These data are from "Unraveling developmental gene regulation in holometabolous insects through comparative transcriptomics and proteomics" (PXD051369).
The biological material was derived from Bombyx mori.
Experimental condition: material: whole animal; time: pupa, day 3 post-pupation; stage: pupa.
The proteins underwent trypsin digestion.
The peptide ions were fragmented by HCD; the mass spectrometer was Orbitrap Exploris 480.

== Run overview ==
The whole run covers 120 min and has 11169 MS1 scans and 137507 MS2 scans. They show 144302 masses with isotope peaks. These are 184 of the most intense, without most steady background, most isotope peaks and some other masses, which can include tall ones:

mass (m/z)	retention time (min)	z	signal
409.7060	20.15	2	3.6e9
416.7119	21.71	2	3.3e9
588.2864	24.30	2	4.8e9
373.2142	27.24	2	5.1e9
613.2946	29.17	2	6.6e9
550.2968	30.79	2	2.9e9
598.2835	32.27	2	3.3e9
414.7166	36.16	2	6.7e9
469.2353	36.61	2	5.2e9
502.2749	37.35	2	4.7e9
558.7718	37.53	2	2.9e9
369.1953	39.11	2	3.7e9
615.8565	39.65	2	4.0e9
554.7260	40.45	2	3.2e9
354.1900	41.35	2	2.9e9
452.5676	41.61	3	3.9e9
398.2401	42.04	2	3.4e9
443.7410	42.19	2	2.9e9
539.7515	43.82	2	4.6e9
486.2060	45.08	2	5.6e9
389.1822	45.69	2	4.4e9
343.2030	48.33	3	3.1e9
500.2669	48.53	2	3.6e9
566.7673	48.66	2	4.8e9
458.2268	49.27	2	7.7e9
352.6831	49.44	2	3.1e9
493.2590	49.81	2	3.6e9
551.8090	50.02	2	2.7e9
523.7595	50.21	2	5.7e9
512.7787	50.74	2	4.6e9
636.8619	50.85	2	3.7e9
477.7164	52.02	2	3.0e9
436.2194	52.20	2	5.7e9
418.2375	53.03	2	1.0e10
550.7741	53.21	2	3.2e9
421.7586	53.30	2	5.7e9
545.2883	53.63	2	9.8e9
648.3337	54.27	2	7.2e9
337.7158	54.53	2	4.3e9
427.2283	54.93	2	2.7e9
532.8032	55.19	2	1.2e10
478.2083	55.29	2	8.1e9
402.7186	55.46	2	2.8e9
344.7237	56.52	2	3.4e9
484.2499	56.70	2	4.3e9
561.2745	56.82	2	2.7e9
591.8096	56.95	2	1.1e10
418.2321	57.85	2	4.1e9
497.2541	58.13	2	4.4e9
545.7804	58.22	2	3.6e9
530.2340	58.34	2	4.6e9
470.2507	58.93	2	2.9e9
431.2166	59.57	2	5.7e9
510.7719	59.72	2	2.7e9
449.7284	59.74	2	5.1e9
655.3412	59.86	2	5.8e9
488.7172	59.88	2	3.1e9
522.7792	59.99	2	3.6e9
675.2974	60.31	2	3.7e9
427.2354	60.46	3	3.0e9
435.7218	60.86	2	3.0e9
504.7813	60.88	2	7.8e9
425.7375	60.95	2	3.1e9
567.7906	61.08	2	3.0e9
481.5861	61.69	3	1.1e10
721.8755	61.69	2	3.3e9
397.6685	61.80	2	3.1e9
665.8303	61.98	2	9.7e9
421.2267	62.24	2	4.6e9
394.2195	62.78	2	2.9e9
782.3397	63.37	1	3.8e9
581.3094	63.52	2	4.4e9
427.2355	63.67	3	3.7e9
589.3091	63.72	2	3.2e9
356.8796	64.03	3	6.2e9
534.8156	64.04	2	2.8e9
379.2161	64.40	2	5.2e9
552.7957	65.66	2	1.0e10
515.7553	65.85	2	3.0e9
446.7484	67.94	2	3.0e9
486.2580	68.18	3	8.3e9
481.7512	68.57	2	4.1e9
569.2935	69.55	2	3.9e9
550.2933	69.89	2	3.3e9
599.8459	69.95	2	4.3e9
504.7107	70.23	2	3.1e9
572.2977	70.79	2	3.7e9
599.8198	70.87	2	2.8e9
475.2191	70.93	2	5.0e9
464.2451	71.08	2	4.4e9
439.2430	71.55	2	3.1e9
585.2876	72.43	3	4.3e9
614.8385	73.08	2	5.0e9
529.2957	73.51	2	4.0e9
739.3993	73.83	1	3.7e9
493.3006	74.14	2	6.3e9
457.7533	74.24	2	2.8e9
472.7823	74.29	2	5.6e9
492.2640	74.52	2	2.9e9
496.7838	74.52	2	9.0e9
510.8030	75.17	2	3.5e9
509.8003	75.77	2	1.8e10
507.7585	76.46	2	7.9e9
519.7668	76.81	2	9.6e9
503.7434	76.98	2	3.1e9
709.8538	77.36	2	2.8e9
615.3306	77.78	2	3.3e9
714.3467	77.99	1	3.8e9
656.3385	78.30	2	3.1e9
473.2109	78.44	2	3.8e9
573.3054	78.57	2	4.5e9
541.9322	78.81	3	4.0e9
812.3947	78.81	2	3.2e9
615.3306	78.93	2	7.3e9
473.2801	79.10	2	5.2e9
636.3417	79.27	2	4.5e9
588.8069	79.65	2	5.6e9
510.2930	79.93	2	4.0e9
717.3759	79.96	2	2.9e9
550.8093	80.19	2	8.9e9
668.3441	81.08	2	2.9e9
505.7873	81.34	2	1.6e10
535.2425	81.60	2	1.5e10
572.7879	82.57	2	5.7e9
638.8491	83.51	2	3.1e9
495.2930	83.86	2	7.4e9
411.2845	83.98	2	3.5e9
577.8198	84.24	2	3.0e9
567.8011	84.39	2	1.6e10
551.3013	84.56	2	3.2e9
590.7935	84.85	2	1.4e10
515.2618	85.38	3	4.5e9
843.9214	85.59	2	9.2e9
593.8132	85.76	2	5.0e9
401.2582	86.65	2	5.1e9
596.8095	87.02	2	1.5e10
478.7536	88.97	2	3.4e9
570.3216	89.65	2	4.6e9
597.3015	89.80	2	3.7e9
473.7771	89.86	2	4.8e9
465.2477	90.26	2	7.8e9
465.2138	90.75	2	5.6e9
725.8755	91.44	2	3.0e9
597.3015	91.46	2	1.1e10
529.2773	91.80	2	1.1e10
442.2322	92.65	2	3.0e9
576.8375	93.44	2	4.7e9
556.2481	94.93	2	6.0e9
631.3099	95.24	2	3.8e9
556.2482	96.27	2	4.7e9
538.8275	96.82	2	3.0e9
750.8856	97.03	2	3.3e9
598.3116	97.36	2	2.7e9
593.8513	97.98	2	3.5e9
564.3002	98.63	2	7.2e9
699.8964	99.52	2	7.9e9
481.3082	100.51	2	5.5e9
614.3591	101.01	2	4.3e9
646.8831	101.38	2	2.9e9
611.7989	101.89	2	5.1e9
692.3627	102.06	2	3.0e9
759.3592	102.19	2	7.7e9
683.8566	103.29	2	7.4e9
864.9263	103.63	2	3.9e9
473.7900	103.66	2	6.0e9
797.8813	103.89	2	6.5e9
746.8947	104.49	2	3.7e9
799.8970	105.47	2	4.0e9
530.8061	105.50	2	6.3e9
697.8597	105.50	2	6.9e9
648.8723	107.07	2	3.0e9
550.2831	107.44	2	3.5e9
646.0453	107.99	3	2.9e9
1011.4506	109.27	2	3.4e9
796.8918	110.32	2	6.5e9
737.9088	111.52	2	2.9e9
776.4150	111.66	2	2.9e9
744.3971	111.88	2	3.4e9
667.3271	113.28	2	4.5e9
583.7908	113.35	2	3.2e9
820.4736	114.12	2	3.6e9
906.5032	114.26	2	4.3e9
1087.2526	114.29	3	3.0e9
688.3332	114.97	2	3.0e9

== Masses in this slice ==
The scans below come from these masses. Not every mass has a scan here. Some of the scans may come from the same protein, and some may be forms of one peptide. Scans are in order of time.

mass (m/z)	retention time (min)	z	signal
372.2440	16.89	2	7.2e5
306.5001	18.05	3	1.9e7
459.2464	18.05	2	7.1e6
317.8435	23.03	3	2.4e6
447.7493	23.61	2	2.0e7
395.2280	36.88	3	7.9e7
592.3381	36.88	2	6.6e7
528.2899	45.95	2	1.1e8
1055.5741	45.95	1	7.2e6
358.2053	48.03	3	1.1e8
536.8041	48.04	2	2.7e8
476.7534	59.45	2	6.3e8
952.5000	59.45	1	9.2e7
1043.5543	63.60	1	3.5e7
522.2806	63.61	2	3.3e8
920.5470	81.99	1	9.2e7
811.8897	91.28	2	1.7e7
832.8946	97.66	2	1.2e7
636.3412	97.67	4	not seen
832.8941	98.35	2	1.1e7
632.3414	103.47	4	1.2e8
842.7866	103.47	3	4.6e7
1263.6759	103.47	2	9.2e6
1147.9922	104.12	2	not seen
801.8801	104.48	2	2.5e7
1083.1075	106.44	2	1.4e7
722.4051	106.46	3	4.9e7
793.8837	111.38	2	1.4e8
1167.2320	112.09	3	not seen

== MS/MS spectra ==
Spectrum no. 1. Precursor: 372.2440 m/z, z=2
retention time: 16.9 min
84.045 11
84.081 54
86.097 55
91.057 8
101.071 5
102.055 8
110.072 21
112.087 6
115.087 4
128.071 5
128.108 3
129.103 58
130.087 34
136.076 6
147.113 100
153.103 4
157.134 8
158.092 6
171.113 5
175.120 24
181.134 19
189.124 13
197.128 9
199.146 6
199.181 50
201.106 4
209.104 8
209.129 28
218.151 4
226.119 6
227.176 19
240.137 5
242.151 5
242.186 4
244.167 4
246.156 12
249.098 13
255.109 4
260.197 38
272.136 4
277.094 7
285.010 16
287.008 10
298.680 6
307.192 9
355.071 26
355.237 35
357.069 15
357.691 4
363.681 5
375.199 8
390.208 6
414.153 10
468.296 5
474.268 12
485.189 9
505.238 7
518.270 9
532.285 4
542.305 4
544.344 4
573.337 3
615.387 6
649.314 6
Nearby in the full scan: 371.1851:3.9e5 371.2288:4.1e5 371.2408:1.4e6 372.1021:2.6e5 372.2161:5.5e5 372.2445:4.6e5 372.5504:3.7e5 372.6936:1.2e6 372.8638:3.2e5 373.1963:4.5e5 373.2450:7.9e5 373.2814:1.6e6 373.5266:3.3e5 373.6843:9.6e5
Candidate sequences:
- KAVAVGAK - 50%
Protein: Argininosuccinate synthase (A0A8R1WIF6), if the peptide is right
Peak annotations: 147.113 is y1, 218.151 is y2, 544.344 is y6, 615.387 is y7, 129.103 is y1-H2O, 130.087 is y1-NH3, 84.081 is imm. K-NH3

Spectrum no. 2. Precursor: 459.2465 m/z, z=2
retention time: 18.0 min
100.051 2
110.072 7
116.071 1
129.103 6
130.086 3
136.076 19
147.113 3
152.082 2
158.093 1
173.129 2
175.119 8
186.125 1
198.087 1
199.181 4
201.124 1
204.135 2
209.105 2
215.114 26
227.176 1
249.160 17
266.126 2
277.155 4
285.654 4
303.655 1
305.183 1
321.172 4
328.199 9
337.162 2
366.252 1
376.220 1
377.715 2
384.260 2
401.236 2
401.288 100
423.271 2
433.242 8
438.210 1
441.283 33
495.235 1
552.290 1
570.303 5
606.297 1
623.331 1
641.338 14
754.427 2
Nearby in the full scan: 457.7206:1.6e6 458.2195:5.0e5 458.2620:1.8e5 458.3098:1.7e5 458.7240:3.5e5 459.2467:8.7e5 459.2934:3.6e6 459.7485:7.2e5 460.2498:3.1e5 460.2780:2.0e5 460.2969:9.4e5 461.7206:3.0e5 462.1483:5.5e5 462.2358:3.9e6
Candidate sequences:
- YIAHGATGK - 99%
Protein: Argininosuccinate synthase (A0A8R1WIF6)
Peak annotations: 147.113 is y1, 204.135 is y2, 305.183 is y3, 376.220 is y4, 433.242 is y5, 570.303 is y6, 285.654 is y6 2+, 641.338 is y7, 321.172 is y7 2+, 754.427 is y8, 377.715 is y8 2+, 277.155 is b2, 129.103 is y1-H2O, 130.086 is y1-NH3, 186.125 is y2-H2O, 552.290 is y6-H2O, 623.331 is y7-H2O, 249.160 is a2, 266.126 is internal AHG, 337.162 is internal AHGA, 110.072 is imm. H, 136.076 is imm. Y

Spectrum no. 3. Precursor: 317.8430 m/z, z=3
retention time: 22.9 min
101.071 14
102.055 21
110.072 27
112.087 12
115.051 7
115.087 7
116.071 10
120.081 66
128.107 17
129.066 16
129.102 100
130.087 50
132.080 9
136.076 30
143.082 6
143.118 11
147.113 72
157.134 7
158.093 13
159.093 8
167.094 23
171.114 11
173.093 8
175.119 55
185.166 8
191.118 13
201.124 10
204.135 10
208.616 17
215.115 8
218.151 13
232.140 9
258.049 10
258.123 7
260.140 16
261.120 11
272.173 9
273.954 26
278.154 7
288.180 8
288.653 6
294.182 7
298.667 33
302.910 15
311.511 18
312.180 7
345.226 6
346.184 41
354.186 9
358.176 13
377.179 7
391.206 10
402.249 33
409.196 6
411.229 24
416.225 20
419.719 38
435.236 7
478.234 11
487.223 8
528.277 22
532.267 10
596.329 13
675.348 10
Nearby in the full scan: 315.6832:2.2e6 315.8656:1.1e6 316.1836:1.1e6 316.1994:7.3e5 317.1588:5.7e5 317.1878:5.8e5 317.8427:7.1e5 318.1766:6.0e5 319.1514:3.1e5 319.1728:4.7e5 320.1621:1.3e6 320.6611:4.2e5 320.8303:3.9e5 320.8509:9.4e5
Candidate sequences:
- LGGQH(+57.02)GIGR - 90%
Protein: Argininosuccinate synthase (A0A8R1WIF6)
Peak annotations: 175.119 is y1, 232.140 is y2, 345.226 is y3, 402.249 is y4, 596.329 is y5, 298.667 is y5 2+, 391.206 is y7 2+, 419.719 is y8 2+, 171.114 is b2, 158.093 is y1-NH3, 215.115 is y2-NH3, 354.186 is y6-NH3 2+, 532.267 is b5-H2O, 143.118 is a2, 101.071 is imm. Q, 110.072 is imm. H, 112.087 is imm. R-NH3

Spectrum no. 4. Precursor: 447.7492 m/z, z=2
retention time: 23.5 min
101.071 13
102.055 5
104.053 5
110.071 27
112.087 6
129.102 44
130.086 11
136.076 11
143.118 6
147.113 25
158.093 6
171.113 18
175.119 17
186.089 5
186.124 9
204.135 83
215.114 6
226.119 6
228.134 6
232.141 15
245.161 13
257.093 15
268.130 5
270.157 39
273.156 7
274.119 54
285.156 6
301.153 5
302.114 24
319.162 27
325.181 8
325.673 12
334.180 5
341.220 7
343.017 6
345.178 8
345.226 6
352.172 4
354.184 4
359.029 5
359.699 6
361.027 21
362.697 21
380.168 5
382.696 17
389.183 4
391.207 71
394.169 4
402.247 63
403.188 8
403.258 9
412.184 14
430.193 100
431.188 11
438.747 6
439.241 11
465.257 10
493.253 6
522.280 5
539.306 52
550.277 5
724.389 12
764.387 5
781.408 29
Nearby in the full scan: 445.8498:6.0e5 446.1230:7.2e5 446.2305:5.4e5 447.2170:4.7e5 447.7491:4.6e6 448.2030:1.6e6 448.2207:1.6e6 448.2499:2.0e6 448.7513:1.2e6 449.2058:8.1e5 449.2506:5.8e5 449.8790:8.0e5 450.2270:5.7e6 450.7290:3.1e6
Compared with scan 3, the neutral mass is about 57.02 Da lighter. Shared peaks include that scan's b2, y1, y2, y3 and y4. Shifted by that mass, divided by the ion's charge: that scan's y5 to 539.306, y5 2+ to 270.157, y7 2+ to 362.697, y8 2+ to 391.207.
Candidate sequences:
- LGGQHGIGR - 99%
Protein: Argininosuccinate synthase (A0A8R1WIF6)
Peak annotations: 175.119 is y1, 232.141 is y2, 345.226 is y3, 402.247 is y4, 539.306 is y5, 270.157 is y5 2+, 724.389 is y7, 362.697 is y7 2+, 781.408 is y8, 391.207 is y8 2+, 171.113 is b2, 228.134 is b3, 493.253 is b5, 550.277 is b6, 158.093 is y1-NH3, 215.114 is y2-NH3, 522.280 is y5-NH3, 325.673 is y6-NH3 2+, 354.184 is y7-NH3 2+, 764.387 is y8-NH3, 382.696 is y8-NH3 2+, 143.118 is a2, 465.257 is a5, 438.747 is prec-H2O 2+, 439.241 is prec-NH3 2+, 186.089 is internal GQ, 380.168 is internal GGQH, 101.071 is imm. Q, 110.071 is imm. H, 112.087 is imm. R-NH3

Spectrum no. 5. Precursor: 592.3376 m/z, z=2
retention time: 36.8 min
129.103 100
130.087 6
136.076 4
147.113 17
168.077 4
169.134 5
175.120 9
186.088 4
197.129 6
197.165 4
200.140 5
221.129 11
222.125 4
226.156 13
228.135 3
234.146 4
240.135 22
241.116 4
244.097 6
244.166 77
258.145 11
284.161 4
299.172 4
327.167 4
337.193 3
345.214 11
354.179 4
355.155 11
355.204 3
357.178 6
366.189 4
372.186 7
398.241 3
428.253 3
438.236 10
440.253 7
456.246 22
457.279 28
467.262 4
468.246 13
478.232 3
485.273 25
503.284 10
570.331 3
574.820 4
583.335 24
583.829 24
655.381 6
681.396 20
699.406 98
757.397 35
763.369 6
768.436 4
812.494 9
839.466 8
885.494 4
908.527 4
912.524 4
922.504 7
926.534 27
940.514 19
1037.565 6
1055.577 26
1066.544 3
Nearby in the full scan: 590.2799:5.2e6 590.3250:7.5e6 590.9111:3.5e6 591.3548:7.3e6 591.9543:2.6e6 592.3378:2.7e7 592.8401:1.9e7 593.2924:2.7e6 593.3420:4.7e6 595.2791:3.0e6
Candidate sequences:
- KENIPVSATPK - 99%
Protein: Argininosuccinate synthase (A0A8R1WIF6)
Peak annotations: 147.113 is y1, 244.166 is y2, 345.214 is y3, 503.284 is y5, 699.406 is y7, 812.494 is y8, 926.534 is y9, 1055.577 is y10, 258.145 is b2, 372.186 is b3, 485.273 is b4, 681.396 is b6, 839.466 is b8, 940.514 is b9, 1037.565 is b10, 129.103 is y1-H2O, 130.087 is y1-NH3, 226.156 is y2-H2O, 398.241 is y4-H2O, 908.527 is y9-H2O, 240.135 is b2-H2O, 354.179 is b3-H2O, 467.262 is b4-H2O, 468.246 is b4-NH3, 922.504 is b9-H2O, 457.279 is a4, 912.524 is a9, 583.335 is prec-H2O 2+, 583.829 is prec-NH3 2+, 169.134 is internal PV-CO, 197.129 is internal PV, 200.140 is internal NI-CO, 228.135 is internal NI, 284.161 is internal PVS, 357.178 is internal ENI, 456.246 is internal PVSAT

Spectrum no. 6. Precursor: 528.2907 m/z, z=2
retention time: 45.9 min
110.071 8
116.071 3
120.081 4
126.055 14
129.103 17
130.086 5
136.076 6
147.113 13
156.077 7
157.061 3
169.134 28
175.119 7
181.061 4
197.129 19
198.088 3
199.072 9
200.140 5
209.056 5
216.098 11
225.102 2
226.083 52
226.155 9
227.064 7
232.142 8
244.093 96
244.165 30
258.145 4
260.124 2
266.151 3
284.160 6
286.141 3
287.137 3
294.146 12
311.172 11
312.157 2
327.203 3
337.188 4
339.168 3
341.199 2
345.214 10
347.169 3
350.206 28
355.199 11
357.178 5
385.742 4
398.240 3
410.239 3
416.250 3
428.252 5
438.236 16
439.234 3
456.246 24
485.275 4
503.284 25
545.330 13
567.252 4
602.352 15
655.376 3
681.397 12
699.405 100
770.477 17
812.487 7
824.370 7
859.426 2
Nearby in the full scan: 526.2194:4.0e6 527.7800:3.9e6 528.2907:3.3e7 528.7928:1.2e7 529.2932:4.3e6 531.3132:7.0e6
Relative to scan 5, this peptide measures about 128.09 Da lighter. The peaks in common include that scan's y1, y2, y3, y5, y7 and y8. Moved by the same mass: scan 5's b3 to 244.093 (b2 here), b4 to 357.178 (b3 here).
Candidate sequences:
- ENIPVSATPK - 99%
Protein: Argininosuccinate synthase (A0A8R1WIF6)
Peak annotations: 147.113 is y1, 244.165 is y2, 345.214 is y3, 416.250 is y4, 503.284 is y5, 602.352 is y6, 699.405 is y7, 350.206 is y7 2+, 812.487 is y8, 244.093 is b2, 357.178 is b3, 129.103 is y1-H2O, 130.086 is y1-NH3, 226.155 is y2-H2O, 327.203 is y3-H2O, 398.240 is y4-H2O, 485.275 is y5-H2O, 681.397 is y7-H2O, 341.199 is y7-H2O 2+, 226.083 is b2-H2O, 227.064 is b2-NH3, 339.168 is b3-H2O, 216.098 is a2, 169.134 is internal PV-CO, 197.129 is internal PV, 258.145 is internal VSA, 260.124 is internal SAT, 266.151 is internal PVS-H2O, 284.160 is internal PVS, 355.199 is internal PVSA, 456.246 is internal PVSAT

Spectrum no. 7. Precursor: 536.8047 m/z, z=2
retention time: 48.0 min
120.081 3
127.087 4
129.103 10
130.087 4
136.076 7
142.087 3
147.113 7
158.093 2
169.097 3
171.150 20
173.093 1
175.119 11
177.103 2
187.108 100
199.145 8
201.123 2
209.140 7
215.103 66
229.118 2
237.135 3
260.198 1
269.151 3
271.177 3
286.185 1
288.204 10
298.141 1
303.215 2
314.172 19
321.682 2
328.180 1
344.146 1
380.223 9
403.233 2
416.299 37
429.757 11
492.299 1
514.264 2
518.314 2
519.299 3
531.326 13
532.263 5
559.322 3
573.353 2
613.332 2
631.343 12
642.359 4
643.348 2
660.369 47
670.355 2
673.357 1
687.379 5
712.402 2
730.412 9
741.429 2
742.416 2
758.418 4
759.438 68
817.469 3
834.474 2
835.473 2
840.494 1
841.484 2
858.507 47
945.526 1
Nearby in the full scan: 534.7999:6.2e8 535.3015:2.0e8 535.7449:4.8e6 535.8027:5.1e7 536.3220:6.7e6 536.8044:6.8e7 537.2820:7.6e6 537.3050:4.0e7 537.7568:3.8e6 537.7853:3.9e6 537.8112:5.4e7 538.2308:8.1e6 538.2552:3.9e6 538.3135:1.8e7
Candidate sequences:
- DVVVEDLRK - 99%
Protein: Argininosuccinate synthase (A0A8R1WIF6)
Peak annotations: 147.113 is y1, 303.215 is y2, 416.299 is y3, 531.326 is y4, 660.369 is y5, 759.438 is y6, 380.223 is y6 2+, 858.507 is y7, 429.757 is y7 2+, 215.103 is b2, 314.172 is b3, 129.103 is y1-H2O, 130.087 is y1-NH3, 286.185 is y2-NH3, 642.359 is y5-H2O, 643.348 is y5-NH3, 321.682 is y5-H2O 2+, 741.429 is y6-H2O, 742.416 is y6-NH3, 840.494 is y7-H2O, 841.484 is y7-NH3, 187.108 is a2, 171.150 is internal VV-CO, 199.145 is internal VV, 201.123 is internal VE-CO, 229.118 is internal VE, 344.146 is internal VED, 514.264 is internal EDLR

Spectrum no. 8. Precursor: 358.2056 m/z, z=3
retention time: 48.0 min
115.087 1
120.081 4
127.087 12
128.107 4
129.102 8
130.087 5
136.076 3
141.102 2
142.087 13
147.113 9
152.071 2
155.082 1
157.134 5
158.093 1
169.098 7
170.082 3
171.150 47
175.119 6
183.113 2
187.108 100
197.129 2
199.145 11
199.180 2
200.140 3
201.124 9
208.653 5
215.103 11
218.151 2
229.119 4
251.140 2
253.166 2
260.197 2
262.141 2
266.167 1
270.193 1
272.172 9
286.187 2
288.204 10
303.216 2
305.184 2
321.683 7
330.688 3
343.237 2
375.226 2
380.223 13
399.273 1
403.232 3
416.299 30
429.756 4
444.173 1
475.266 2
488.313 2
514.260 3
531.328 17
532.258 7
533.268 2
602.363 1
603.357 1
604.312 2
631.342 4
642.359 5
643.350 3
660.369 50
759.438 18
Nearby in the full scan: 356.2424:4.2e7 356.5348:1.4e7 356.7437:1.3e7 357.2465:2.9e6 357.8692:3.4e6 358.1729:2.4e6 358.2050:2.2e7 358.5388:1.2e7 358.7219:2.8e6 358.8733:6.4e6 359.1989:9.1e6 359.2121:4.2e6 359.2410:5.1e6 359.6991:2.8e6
The same neutral mass as scan 7, at another charge and at about the same time. The peaks in common include that scan's y1, y2, y3, y4, y5, y6, y6 2+ and y7 2+.
Candidate sequences:
- DVVVEDLRK - 99%
Protein: Argininosuccinate synthase (A0A8R1WIF6)
Peak annotations: 147.113 is y1, 303.216 is y2, 416.299 is y3, 208.653 is y3 2+, 531.328 is y4, 266.167 is y4 2+, 660.369 is y5, 330.688 is y5 2+, 759.438 is y6, 380.223 is y6 2+, 429.756 is y7 2+, 215.103 is b2, 129.102 is y1-H2O, 130.087 is y1-NH3, 286.187 is y2-NH3, 399.273 is y3-NH3, 200.140 is y3-NH3 2+, 642.359 is y5-H2O, 321.683 is y5-H2O 2+, 187.108 is a2, 171.150 is internal VV-CO, 199.145 is internal VV, 201.124 is internal VE-CO, 229.119 is internal VE, 270.193 is internal LR, 514.260 is internal EDLR

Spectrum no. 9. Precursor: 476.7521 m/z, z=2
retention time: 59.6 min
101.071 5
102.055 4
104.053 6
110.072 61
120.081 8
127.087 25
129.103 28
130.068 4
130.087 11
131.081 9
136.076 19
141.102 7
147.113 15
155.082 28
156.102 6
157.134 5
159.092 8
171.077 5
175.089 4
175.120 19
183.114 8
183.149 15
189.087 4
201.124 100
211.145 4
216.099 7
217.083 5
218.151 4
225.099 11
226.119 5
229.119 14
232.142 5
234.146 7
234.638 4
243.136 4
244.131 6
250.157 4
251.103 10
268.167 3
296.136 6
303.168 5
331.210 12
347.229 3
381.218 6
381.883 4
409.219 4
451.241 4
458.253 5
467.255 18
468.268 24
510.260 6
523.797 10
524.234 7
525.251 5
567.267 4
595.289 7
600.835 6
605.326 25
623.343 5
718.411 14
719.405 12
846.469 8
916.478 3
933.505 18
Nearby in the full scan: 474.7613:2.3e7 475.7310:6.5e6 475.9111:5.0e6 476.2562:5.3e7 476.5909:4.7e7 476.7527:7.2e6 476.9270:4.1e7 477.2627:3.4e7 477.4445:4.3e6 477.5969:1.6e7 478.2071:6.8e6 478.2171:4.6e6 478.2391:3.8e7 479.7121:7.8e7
Candidate sequences:
- TDLIEYAK - 99%
Protein: Argininosuccinate synthase (A0A8R1WIF6)
Peak annotations: 147.113 is y1, 218.151 is y2, 381.218 is y3, 510.260 is y4, 623.343 is y5, 217.083 is b2, 129.103 is y1-H2O, 130.087 is y1-NH3, 201.124 is y2-NH3, 605.326 is y5-H2O, 303.168 is y5-H2O 2+, 718.411 is y6-H2O, 719.405 is y6-NH3, 189.087 is a2, 102.055 is imm. E, 136.076 is imm. Y

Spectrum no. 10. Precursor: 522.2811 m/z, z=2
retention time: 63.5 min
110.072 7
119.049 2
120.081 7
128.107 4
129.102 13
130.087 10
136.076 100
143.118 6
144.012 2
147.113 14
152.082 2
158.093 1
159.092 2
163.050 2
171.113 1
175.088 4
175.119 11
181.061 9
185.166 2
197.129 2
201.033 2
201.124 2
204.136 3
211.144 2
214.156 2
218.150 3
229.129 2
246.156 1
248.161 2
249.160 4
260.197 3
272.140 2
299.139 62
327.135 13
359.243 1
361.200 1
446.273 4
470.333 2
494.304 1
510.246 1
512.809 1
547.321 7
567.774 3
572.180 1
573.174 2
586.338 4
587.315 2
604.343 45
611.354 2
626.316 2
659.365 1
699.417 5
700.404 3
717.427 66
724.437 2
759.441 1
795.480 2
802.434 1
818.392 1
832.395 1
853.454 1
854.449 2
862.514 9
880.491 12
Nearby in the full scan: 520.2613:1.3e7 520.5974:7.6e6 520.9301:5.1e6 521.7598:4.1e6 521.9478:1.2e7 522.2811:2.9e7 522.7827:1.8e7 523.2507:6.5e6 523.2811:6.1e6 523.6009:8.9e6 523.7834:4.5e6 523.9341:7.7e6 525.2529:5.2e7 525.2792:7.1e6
Candidate sequences:
- YYLGTSLAR - 99%
Protein: Argininosuccinate synthase (A0A8R1WIF6)
Peak annotations: 175.119 is y1, 246.156 is y2, 359.243 is y3, 446.273 is y4, 547.321 is y5, 604.343 is y6, 717.427 is y7, 880.491 is y8, 327.135 is b2, 158.093 is y1-NH3, 229.129 is y2-NH3, 586.338 is y6-H2O, 587.315 is y6-NH3, 699.417 is y7-H2O, 700.404 is y7-NH3, 299.139 is a2, 143.118 is internal LG-CO, 171.113 is internal LG, 201.124 is internal SL, 136.076 is imm. Y

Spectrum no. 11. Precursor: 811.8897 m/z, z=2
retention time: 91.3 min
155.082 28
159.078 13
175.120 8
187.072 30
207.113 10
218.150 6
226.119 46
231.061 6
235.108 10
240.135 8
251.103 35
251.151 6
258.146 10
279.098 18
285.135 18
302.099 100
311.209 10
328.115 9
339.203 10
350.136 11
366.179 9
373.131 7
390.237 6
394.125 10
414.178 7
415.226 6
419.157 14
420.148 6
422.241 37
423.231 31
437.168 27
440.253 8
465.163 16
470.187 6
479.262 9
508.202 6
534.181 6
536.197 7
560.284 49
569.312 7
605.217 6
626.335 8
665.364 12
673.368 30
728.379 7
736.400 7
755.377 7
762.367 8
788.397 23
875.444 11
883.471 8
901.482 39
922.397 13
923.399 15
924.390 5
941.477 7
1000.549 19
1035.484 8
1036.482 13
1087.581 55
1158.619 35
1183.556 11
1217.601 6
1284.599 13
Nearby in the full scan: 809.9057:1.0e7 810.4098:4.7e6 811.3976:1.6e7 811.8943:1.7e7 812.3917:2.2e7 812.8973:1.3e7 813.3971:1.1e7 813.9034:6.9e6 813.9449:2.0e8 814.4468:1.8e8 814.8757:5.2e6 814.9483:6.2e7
Candidate sequences:
- ADDYASVLDIHFEK - 99%
Protein: Argininosuccinate synthase (A0A8R1WIF6)
Peak annotations: 560.284 is y4, 673.368 is y5, 788.397 is y6, 901.482 is y7, 1000.549 is y8, 1087.581 is y9, 1158.619 is y10, 187.072 is b2, 302.099 is b3, 465.163 is b4, 536.197 is b5, 258.146 is y2-H2O, 883.471 is y7-H2O, 605.217 is b6-H2O, 159.078 is a2, 437.168 is a4, 508.202 is a5, 207.113 is internal YA-CO, 231.061 is internal DD, 235.108 is internal YA, 251.103 is internal DY-CO, 251.151 is internal IH, 279.098 is internal DY, 285.135 is internal HF, 350.136 is internal DYA, 366.179 is internal DIH, 394.125 is internal DDY, 414.178 is internal HFE, 479.262 is internal LDIH

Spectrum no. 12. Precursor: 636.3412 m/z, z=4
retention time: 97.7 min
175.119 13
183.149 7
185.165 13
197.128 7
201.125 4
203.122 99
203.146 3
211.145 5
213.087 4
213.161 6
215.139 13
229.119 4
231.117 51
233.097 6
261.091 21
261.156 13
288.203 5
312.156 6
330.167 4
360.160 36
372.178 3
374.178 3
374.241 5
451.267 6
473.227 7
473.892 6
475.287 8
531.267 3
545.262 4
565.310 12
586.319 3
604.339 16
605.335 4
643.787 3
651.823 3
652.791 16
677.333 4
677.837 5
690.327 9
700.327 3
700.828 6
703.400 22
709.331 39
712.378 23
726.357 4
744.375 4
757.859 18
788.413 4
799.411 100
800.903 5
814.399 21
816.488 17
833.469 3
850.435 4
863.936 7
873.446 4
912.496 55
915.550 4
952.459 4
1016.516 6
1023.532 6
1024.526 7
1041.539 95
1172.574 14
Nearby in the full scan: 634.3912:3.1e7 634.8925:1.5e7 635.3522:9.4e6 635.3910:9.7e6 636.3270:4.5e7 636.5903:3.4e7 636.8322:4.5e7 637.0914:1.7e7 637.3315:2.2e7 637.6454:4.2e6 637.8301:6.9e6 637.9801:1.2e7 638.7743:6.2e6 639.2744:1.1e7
Candidate sequences:
- IPSGHEM(+15.99)ALHVNDPLVIVETLNK - 99%
Protein: Argininosuccinate synthase (A0A8R1WIF6)
Peak annotations: 261.156 is y2, 374.241 is y3, 475.287 is y4, 703.400 is y6, 816.488 is y7, 915.550 is y8, 211.145 is b2, 952.459 is b9, 545.262 is b10 2+, 651.823 is b12 2+, 709.331 is b13 2+, 473.227 is b13 3+, 757.859 is b14 2+, 814.399 is b15 2+, 863.936 is b16 2+, 799.411 is b22 3+, 586.319 is y5-H2O, 700.327 is b13-H2O 2+, 183.149 is a2, 312.156 is internal VET-H2O, 330.167 is internal VET
Likely co-fragmented peptide: VMEISFNYLR, 2+, precursor 636.33. Ions: 175.119 is y1, 231.117 is b2, 288.203 is y2, 360.160 is b3, 451.267 is y3, 565.310 is y4, 712.378 is y5, 912.496 is y7, 1041.539 is y8, 1172.574 is y9

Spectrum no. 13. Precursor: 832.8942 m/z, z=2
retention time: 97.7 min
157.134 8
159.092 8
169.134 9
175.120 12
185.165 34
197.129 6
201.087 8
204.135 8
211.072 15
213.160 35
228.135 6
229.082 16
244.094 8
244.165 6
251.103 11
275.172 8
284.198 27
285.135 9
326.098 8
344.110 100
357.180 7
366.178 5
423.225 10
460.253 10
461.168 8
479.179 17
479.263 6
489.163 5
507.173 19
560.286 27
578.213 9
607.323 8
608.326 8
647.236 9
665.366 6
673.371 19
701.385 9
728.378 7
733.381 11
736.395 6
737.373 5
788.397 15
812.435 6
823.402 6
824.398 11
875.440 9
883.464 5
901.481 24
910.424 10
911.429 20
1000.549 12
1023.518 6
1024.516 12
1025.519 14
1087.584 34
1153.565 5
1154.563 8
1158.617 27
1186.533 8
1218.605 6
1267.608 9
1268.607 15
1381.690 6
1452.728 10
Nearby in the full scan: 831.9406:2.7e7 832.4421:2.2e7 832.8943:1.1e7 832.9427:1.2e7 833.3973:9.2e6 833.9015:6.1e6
Against scan 11, the neutral mass is about 42.01 Da heavier. Recurring here: that scan's y4, y5, y6, y7, y8, y9 and y10. Shifted by that mass: scan 11's b2 to 229.082, b3 to 344.110, b4 to 507.173, b5 to 578.213.
Candidate sequences:
- (+42.01)-ADDYASVLDIHFEK - 85%
Protein: Argininosuccinate synthase (A0A8R1WIF6)
Peak annotations: 423.225 is y3, 560.286 is y4, 673.371 is y5, 788.397 is y6, 901.481 is y7, 1000.549 is y8, 1087.584 is y9, 1158.617 is y10, 229.082 is b2, 344.110 is b3, 507.173 is b4, 578.213 is b5, 883.464 is y7-H2O, 211.072 is b2-H2O, 326.098 is b3-H2O, 489.163 is b4-H2O, 647.236 is b6-H2O, 201.087 is a2, 479.179 is a4, 185.165 is internal VL-CO, 213.160 is internal VL, 285.135 is internal HF, 366.178 is internal DIH, 479.263 is internal LDIH

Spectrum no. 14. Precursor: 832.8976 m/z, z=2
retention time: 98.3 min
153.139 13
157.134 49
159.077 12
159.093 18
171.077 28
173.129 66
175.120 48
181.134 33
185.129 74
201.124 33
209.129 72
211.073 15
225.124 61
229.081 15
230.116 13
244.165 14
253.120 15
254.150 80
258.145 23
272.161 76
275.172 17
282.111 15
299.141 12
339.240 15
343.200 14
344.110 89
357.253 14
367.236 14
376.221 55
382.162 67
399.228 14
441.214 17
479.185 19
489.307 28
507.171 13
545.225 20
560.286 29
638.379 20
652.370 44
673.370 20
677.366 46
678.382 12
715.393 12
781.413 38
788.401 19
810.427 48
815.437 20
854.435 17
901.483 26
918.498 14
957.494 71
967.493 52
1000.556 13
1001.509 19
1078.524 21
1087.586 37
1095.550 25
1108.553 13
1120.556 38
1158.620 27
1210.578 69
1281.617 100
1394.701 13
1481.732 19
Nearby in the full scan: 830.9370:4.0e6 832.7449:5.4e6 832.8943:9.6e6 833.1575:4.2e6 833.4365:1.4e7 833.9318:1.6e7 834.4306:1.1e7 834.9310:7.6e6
Same precursor as scan 13. Recurring here: scan 13's b4, y4, y5, y6, y7, y8, y9 and y10.
Candidate sequences:
- (+42.01)-ADDYASVLDIHFEK - 80%
Protein: Argininosuccinate synthase (A0A8R1WIF6), if the peptide is right
Peak annotations: 560.286 is y4, 673.370 is y5, 788.401 is y6, 901.483 is y7, 1000.556 is y8, 1087.586 is y9, 1158.620 is y10, 229.081 is b2, 344.110 is b3, 507.171 is b4, 258.145 is y2-H2O, 211.073 is b2-H2O

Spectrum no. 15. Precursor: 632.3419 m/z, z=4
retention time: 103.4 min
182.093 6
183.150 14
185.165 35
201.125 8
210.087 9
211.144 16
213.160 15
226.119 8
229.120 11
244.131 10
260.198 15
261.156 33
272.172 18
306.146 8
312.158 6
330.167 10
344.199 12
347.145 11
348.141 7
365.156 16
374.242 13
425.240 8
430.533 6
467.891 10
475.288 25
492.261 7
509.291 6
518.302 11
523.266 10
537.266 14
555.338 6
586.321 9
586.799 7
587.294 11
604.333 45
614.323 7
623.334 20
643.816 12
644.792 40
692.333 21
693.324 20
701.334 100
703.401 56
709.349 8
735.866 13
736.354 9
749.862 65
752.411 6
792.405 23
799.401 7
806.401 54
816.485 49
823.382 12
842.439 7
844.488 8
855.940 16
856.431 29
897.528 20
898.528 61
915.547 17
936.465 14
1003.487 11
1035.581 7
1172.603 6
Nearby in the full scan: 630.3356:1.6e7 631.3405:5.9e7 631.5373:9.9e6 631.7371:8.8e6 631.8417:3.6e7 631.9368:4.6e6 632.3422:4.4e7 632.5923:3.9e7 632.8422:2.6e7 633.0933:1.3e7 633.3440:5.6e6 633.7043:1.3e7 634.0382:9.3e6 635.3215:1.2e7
Compared with scan 12, this peptide measures about 16.00 Da lighter. The peaks in common include scan 12's b2, y2, y3, y4, y6, y7 and y8. Moved by the same mass, divided by the ion's charge: scan 12's b9 to 936.465, b10 2+ to 537.266, b12 2+ to 643.816, b13 2+ to 701.334, b13 3+ to 467.891.
Candidate sequences:
- IPSGHEMALHVNDPLVIVETLNK - 99%
Protein: Argininosuccinate synthase (A0A8R1WIF6)
Peak annotations: 261.156 is y2, 374.242 is y3, 475.288 is y4, 604.333 is y5, 703.401 is y6, 816.485 is y7, 915.547 is y8, 211.144 is b2, 492.261 is b5, 823.382 is b8, 936.465 is b9, 537.266 is b10 2+, 1172.603 is b11, 586.799 is b11 2+, 643.816 is b12 2+, 701.334 is b13 2+, 467.891 is b13 3+, 749.862 is b14 2+, 806.401 is b15 2+, 855.940 is b16 2+, 244.131 is y2-NH3, 586.321 is y5-H2O, 898.528 is y8-NH3, 692.333 is b13-H2O 2+, 183.150 is a2, 185.165 is internal LV-CO, 201.125 is internal VE-CO, 213.160 is internal LV, 229.120 is internal VE, 312.158 is internal VET-H2O, 330.167 is internal VET, 425.240 is internal DPLV

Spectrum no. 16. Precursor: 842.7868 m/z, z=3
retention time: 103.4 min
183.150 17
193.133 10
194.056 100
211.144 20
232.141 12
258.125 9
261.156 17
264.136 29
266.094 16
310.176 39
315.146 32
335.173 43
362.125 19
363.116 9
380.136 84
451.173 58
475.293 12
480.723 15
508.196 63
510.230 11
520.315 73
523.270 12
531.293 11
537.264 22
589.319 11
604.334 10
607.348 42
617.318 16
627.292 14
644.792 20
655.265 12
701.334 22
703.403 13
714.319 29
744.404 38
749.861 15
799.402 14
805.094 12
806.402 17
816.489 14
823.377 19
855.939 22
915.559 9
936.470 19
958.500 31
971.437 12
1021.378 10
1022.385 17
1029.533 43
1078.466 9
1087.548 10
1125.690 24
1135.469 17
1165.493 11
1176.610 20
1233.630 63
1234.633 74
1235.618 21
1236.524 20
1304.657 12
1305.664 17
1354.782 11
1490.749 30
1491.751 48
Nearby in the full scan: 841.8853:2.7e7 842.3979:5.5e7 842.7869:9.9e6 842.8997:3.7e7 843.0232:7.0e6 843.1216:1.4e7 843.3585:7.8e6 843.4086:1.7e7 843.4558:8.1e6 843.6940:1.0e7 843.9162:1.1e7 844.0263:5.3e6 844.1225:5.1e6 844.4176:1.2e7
The same neutral mass as scan 15, in a different charge state and at about the same time. Recurring here: scan 15's b15 2+, b16 2+, y2, y4, y5, y6, y7 and y8.
Candidate sequences:
- IPSGHEMALHVNDPLVIVETLNK - 99%
Protein: Argininosuccinate synthase (A0A8R1WIF6)
Peak annotations: 261.156 is y2, 475.293 is y4, 604.334 is y5, 703.403 is y6, 816.489 is y7, 915.559 is y8, 1125.690 is y10, 1354.782 is y12, 805.094 is y22 3+, 211.144 is b2, 823.377 is b8, 936.470 is b9, 537.264 is b10 2+, 701.334 is b13 2+, 749.861 is b14 2+, 806.402 is b15 2+, 855.939 is b16 2+, 193.133 is b2-H2O, 183.150 is a2

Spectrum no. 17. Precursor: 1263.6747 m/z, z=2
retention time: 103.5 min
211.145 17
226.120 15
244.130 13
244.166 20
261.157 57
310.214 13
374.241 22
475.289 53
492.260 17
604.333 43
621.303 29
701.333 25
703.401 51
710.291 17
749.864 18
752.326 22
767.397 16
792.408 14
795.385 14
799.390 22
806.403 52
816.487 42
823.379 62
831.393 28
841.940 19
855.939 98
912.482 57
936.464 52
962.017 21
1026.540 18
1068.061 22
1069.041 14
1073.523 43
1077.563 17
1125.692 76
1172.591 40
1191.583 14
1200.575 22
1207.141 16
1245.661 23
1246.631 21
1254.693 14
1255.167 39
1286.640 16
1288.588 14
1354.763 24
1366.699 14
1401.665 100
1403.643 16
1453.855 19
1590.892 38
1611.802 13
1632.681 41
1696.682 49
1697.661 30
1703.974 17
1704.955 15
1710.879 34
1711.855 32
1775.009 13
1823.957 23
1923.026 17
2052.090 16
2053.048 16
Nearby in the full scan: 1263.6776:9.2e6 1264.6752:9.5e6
Same neutral mass as scan 15, at another charge and at about the same time. The peaks in common include that scan's b15 2+, b16 2+, y2, y3, y4, y5, y6 and y7.
Candidate sequences:
- IPSGHEMALHVNDPLVIVETLNK - 99%
Protein: Argininosuccinate synthase (A0A8R1WIF6)
Peak annotations: 261.157 is y2, 374.241 is y3, 475.289 is y4, 604.333 is y5, 703.401 is y6, 816.487 is y7, 1125.692 is y10, 1354.763 is y12, 1590.892 is y14, 1703.974 is y15, 1775.009 is y16, 1207.141 is y22 2+, 211.145 is b2, 492.260 is b5, 621.303 is b6, 823.379 is b8, 936.464 is b9, 1073.523 is b10, 1172.591 is b11, 1286.640 is b12, 1401.665 is b13, 701.333 is b13 2+, 749.864 is b14 2+, 1611.802 is b15, 806.403 is b15 2+, 1710.879 is b16, 855.939 is b16 2+, 1823.957 is b17, 912.482 is b17 2+, 1923.026 is b18, 962.017 is b18 2+, 1026.540 is b19 2+, 244.130 is y2-NH3, 1068.061 is b20-H2O 2+, 795.385 is a8, 1255.167 is prec-NH3 2+, 310.214 is internal PLV

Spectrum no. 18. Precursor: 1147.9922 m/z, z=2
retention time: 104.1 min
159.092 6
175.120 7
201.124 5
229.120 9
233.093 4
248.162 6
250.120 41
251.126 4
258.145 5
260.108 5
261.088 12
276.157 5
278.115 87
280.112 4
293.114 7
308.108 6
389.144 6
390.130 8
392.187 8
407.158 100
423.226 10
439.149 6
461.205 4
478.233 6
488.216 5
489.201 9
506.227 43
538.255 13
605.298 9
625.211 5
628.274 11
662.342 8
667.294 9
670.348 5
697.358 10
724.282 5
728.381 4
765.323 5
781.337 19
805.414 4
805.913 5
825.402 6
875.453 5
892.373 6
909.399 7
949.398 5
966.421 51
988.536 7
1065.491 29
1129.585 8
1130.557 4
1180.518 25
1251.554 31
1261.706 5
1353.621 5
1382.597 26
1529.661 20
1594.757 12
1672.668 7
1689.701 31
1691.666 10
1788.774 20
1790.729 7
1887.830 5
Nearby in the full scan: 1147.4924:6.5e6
Candidate sequences:
- NYEVVC(+57.02)FMADVGQNEDFEK picked at isotope +1 - 99%
Protein: Argininosuccinate synthase (A0A8R1WIF6)
Peak annotations: 276.157 is y2, 423.226 is y3, 538.255 is y4, 667.294 is y5, 781.337 is y6, 909.399 is y7, 966.421 is y8, 1065.491 is y9, 1180.518 is y10, 1251.554 is y11, 1382.597 is y12, 1529.661 is y13, 1689.701 is y14, 1788.774 is y15, 1887.830 is y16, 278.115 is b2, 407.158 is b3, 506.227 is b4, 605.298 is b5, 765.323 is b6, 258.145 is y2-H2O, 892.373 is y7-NH3, 949.398 is y8-NH3, 1672.668 is y14-NH3, 260.108 is b2-H2O, 261.088 is b2-NH3, 389.144 is b3-H2O, 390.130 is b3-NH3, 488.216 is b4-H2O, 489.201 is b4-NH3, 250.120 is a2, 478.233 is a4, 201.124 is internal EV-CO, 229.120 is internal EV, 280.112 is internal C(+57.02)F-CO, 293.114 is internal YE, 308.108 is internal C(+57.02)F, 439.149 is internal C(+57.02)FM

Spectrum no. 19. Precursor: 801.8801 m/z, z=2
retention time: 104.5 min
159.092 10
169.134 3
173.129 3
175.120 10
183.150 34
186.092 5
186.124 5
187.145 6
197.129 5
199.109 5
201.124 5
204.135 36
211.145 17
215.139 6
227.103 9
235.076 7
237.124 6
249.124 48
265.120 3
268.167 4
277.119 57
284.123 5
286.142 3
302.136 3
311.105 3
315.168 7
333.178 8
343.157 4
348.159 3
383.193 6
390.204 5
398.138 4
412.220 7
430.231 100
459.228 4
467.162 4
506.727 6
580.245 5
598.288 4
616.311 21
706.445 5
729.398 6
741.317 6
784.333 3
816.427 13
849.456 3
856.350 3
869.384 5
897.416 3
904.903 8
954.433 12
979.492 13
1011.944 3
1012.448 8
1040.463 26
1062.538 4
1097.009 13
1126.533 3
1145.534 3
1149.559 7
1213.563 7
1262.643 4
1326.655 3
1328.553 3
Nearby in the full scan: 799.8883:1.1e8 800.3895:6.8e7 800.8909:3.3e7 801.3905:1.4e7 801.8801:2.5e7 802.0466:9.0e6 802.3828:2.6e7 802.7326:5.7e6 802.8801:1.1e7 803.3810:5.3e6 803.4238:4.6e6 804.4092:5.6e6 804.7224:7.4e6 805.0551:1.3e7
Candidate sequences:
- FELSM(+15.99)YSLWPEGK - 99%
Protein: Argininosuccinate synthase (A0A8R1WIF6)
Peak annotations: 204.135 is y2, 333.178 is y3, 430.231 is y4, 616.311 is y5, 729.398 is y6, 816.427 is y7, 979.492 is y8, 1126.533 is y9, 1213.563 is y10, 1326.655 is y11, 277.119 is b2, 390.204 is b3, 186.124 is y2-H2O, 315.168 is y3-H2O, 412.220 is y4-H2O, 1149.559 is y10-CH4SO, 1262.643 is y11-CH4SO, 459.228 is b4-H2O, 856.350 is b7-H2O, 249.124 is a2, 173.129 is internal LS-CO, 199.109 is internal PE-CO, 201.124 is internal LS, 227.103 is internal PE, 235.076 is internal SM(+15.99), 284.123 is internal PEG, 311.105 is internal M(+15.99)Y, 348.159 is internal LSM(+15.99), 398.138 is internal SM(+15.99)Y, 159.092 is imm. W

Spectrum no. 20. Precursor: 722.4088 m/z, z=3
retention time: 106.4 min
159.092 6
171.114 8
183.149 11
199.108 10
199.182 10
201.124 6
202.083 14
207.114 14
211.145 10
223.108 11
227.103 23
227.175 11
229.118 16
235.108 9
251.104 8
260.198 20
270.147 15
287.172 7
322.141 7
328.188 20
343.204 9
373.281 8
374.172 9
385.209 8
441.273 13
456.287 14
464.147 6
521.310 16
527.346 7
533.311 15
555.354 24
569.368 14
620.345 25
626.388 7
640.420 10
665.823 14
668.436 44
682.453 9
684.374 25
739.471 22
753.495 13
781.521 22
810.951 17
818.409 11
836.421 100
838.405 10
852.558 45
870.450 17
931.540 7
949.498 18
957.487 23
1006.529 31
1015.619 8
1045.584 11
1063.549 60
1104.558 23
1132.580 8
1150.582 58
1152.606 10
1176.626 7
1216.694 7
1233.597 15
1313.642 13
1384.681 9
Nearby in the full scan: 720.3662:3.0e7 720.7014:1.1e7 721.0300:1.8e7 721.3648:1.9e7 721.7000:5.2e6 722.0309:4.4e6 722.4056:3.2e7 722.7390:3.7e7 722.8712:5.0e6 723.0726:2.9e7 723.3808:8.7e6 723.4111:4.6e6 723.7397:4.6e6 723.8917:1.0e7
Candidate sequences:
- VKDLVILAYSGGLDTSC(+57.02)ILK - 90%
Protein: Argininosuccinate synthase (A0A8R1WIF6)
Peak annotations: 260.198 is y2, 373.281 is y3, 533.311 is y4, 620.345 is y5, 836.421 is y7, 949.498 is y8, 1006.529 is y9, 1063.549 is y10, 1150.582 is y11, 1313.642 is y12, 1384.681 is y13, 456.287 is b4, 555.354 is b5, 668.436 is b6, 781.521 is b7, 852.558 is b8, 1015.619 is b9, 1216.694 is b12, 818.409 is y7-H2O, 1132.580 is y11-H2O, 211.145 is b2-NH3, 171.114 is internal GL, 199.182 is internal IL-CO, 201.124 is internal DL-CO, 202.083 is internal SGG, 207.114 is internal AY-CO, 223.108 is internal YS-CO, 227.175 is internal IL, 229.118 is internal DL, 235.108 is internal AY, 251.104 is internal YS, 322.141 is internal AYS, 328.188 is internal DLV, 441.273 is internal DLVI, 464.147 is internal DTSC(+57.02)

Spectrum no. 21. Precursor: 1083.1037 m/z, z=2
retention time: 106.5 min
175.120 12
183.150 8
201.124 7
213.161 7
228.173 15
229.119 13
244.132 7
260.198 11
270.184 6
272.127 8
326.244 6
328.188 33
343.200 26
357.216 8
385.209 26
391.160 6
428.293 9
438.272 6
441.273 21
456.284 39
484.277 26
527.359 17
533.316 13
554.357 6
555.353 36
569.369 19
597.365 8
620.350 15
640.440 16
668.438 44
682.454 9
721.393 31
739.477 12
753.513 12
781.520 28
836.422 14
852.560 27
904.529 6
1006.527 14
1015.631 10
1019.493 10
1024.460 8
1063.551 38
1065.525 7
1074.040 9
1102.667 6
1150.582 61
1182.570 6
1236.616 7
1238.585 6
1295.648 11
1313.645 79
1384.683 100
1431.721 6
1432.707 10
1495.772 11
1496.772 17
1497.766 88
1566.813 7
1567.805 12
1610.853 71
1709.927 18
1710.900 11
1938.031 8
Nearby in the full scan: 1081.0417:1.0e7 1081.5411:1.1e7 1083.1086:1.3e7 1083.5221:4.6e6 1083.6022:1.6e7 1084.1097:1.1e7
The same neutral mass as scan 20, at another charge and at about the same time. The peaks in common include that scan's y4, y5, y7, y9, y10, y11, y12 and y13.
Candidate sequences:
- VKDLVILAYSGGLDTSC(+57.02)ILK - 99%
Protein: Argininosuccinate synthase (A0A8R1WIF6)
Peak annotations: 260.198 is y2, 533.316 is y4, 620.350 is y5, 721.393 is y6, 836.422 is y7, 1006.527 is y9, 1063.551 is y10, 1150.582 is y11, 1313.645 is y12, 1384.683 is y13, 1497.766 is y14, 1610.853 is y15, 1709.927 is y16, 1938.031 is y18, 228.173 is b2, 343.200 is b3, 456.284 is b4, 555.353 is b5, 668.438 is b6, 781.520 is b7, 852.560 is b8, 1015.631 is b9, 1102.667 is b10, 1295.648 is y12-H2O, 438.272 is b4-H2O, 527.359 is a5, 640.440 is a6, 201.124 is internal DL-CO, 213.161 is internal LV, 229.119 is internal DL, 244.132 is internal KD, 326.244 is internal LVI, 328.188 is internal DLV, 357.216 is internal KDL, 441.273 is internal DLVI

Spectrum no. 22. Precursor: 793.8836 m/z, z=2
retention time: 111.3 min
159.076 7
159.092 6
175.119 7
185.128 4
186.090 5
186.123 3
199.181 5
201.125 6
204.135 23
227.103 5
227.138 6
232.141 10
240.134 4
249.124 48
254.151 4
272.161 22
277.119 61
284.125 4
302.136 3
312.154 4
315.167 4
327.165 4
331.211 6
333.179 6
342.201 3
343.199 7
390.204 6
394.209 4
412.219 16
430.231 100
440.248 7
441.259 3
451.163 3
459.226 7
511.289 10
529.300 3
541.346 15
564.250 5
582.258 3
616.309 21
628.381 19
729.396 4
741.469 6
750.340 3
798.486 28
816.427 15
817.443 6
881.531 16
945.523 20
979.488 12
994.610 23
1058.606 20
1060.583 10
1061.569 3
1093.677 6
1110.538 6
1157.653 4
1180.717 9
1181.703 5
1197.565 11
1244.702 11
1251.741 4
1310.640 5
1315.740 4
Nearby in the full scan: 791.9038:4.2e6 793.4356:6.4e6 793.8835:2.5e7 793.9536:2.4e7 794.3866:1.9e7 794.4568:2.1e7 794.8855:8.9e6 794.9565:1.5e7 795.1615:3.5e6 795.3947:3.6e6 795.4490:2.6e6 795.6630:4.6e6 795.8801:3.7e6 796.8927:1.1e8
Relative to scan 19, the neutral mass is about 15.99 Da lighter. The peaks in common include that scan's b3, y2, y3, y4, y5, y6, y7 and y8. Moved by the same mass: scan 19's y9 to 1110.538, y10 to 1197.565, y11 to 1310.640.
Candidate sequences:
- FELSMYSLWPEGK - 99%
Protein: Argininosuccinate synthase (A0A8R1WIF6)
Peak annotations: 204.135 is y2, 333.179 is y3, 430.231 is y4, 616.309 is y5, 729.396 is y6, 816.427 is y7, 979.488 is y8, 1110.538 is y9, 1197.565 is y10, 1310.640 is y11, 277.119 is b2, 390.204 is b3, 186.123 is y2-H2O, 315.167 is y3-H2O, 412.219 is y4-H2O, 459.226 is b4-H2O, 249.124 is a2, 201.125 is internal LS, 227.103 is internal PE, 284.125 is internal PEG, 159.092 is imm. W
Likely co-fragmented peptide: SALASVIM(+15.99)GLSPIVGR, 2+, precursor 793.95. Ions: 159.076 is b2, 175.119 is y1, 232.141 is y2, 272.161 is b3, 331.211 is y3, 343.199 is b4, 529.300 is b6, 541.346 is y5, 628.381 is y6, 741.469 is y7, 798.486 is y8, 945.523 is y9, 1058.606 is y10, 1244.702 is y12, 1315.740 is y13

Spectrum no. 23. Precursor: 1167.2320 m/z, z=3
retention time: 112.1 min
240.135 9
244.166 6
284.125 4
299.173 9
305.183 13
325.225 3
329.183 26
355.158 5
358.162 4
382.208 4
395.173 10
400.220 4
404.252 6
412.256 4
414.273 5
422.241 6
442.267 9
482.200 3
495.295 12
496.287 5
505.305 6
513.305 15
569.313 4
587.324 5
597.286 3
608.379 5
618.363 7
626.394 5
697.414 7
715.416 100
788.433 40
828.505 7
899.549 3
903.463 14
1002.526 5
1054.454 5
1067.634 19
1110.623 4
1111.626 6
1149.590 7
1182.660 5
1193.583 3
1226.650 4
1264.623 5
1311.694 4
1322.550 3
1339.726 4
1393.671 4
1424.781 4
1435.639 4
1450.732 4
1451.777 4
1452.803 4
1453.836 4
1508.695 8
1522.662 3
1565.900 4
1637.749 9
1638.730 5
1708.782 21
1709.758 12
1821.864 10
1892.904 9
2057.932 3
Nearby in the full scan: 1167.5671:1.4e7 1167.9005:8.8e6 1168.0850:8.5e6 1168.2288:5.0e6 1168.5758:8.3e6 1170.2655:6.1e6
Candidate sequences:
- EPWSTDENIMHISYESGVLEDPAAIPPGGIFK - 90%
Protein: Argininosuccinate synthase (A0A8R1WIF6)
Peak annotations: 618.363 is y6, 715.416 is y7, 828.505 is y8, 899.549 is y9, 1067.634 is y11, 1182.660 is y12, 1311.694 is y13, 1424.781 is y14, 395.173 is b3-H2O, 482.200 is b4-H2O, 1054.454 is b9-H2O, 1322.550 is b11-H2O, 1435.639 is b12-H2O, 1522.662 is b13-H2O, 2057.932 is b18-H2O, 240.135 is internal PAA, 284.125 is internal DPA, 358.162 is internal LED, 422.241 is internal PPGGI, 569.313 is internal PPGGIF

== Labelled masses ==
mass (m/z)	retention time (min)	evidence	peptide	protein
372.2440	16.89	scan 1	KAVAVGAK (uncertain)	Argininosuccinate synthase (A0A8R1WIF6), if the peptide is right
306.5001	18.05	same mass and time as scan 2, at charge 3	YIAHGATGK	Argininosuccinate synthase (A0A8R1WIF6)
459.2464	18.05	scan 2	YIAHGATGK	Argininosuccinate synthase (A0A8R1WIF6)
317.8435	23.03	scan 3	LGGQH(+57.02)GIGR	Argininosuccinate synthase (A0A8R1WIF6)
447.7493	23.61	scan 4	LGGQHGIGR	Argininosuccinate synthase (A0A8R1WIF6)
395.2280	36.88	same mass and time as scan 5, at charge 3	KENIPVSATPK	Argininosuccinate synthase (A0A8R1WIF6)
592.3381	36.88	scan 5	KENIPVSATPK	Argininosuccinate synthase (A0A8R1WIF6)
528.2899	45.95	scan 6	ENIPVSATPK	Argininosuccinate synthase (A0A8R1WIF6)
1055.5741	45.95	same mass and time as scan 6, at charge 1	ENIPVSATPK	Argininosuccinate synthase (A0A8R1WIF6)
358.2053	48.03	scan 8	DVVVEDLRK	Argininosuccinate synthase (A0A8R1WIF6)
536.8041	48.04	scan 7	DVVVEDLRK	Argininosuccinate synthase (A0A8R1WIF6)
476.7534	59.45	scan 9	TDLIEYAK	Argininosuccinate synthase (A0A8R1WIF6)
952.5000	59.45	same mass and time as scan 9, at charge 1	TDLIEYAK	Argininosuccinate synthase (A0A8R1WIF6)
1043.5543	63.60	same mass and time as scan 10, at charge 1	YYLGTSLAR	Argininosuccinate synthase (A0A8R1WIF6)
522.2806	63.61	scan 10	YYLGTSLAR	Argininosuccinate synthase (A0A8R1WIF6)
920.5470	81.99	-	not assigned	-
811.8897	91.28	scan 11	ADDYASVLDIHFEK	Argininosuccinate synthase (A0A8R1WIF6)
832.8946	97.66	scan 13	(+42.01)-ADDYASVLDIHFEK	Argininosuccinate synthase (A0A8R1WIF6)
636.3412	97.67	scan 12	IPSGHEM(+15.99)ALHVNDPLVIVETLNK	Argininosuccinate synthase (A0A8R1WIF6)
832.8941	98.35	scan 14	(+42.01)-ADDYASVLDIHFEK (uncertain)	Argininosuccinate synthase (A0A8R1WIF6), if the peptide is right
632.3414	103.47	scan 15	IPSGHEMALHVNDPLVIVETLNK	Argininosuccinate synthase (A0A8R1WIF6)
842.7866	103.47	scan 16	IPSGHEMALHVNDPLVIVETLNK	Argininosuccinate synthase (A0A8R1WIF6)
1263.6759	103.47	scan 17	IPSGHEMALHVNDPLVIVETLNK	Argininosuccinate synthase (A0A8R1WIF6)
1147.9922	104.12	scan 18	NYEVVC(+57.02)FMADVGQNEDFEK picked at isotope +1	Argininosuccinate synthase (A0A8R1WIF6)
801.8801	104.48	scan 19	FELSM(+15.99)YSLWPEGK	Argininosuccinate synthase (A0A8R1WIF6)
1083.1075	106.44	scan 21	VKDLVILAYSGGLDTSC(+57.02)ILK	Argininosuccinate synthase (A0A8R1WIF6)
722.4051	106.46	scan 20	VKDLVILAYSGGLDTSC(+57.02)ILK	Argininosuccinate synthase (A0A8R1WIF6)
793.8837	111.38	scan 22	FELSMYSLWPEGK	Argininosuccinate synthase (A0A8R1WIF6)
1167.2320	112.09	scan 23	EPWSTDENIMHISYESGVLEDPAAIPPGGIFK	Argininosuccinate synthase (A0A8R1WIF6)

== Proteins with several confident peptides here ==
- Scans 2, 3, 4, 5, 6, 7, 8, 9, 10, 11, 12, 13, 15, 16, 17, 18, 19, 20, 21, 22 and 23: 13 peptides of Argininosuccinate synthase (A0A8R1WIF6). These scans cover residues 2-21, 27-45, 57-65, 86-94, 112-120, 127-139, 157-207, 215-228 and 236-267 of its 411 residues. Scans 1 and 14 may belong here too.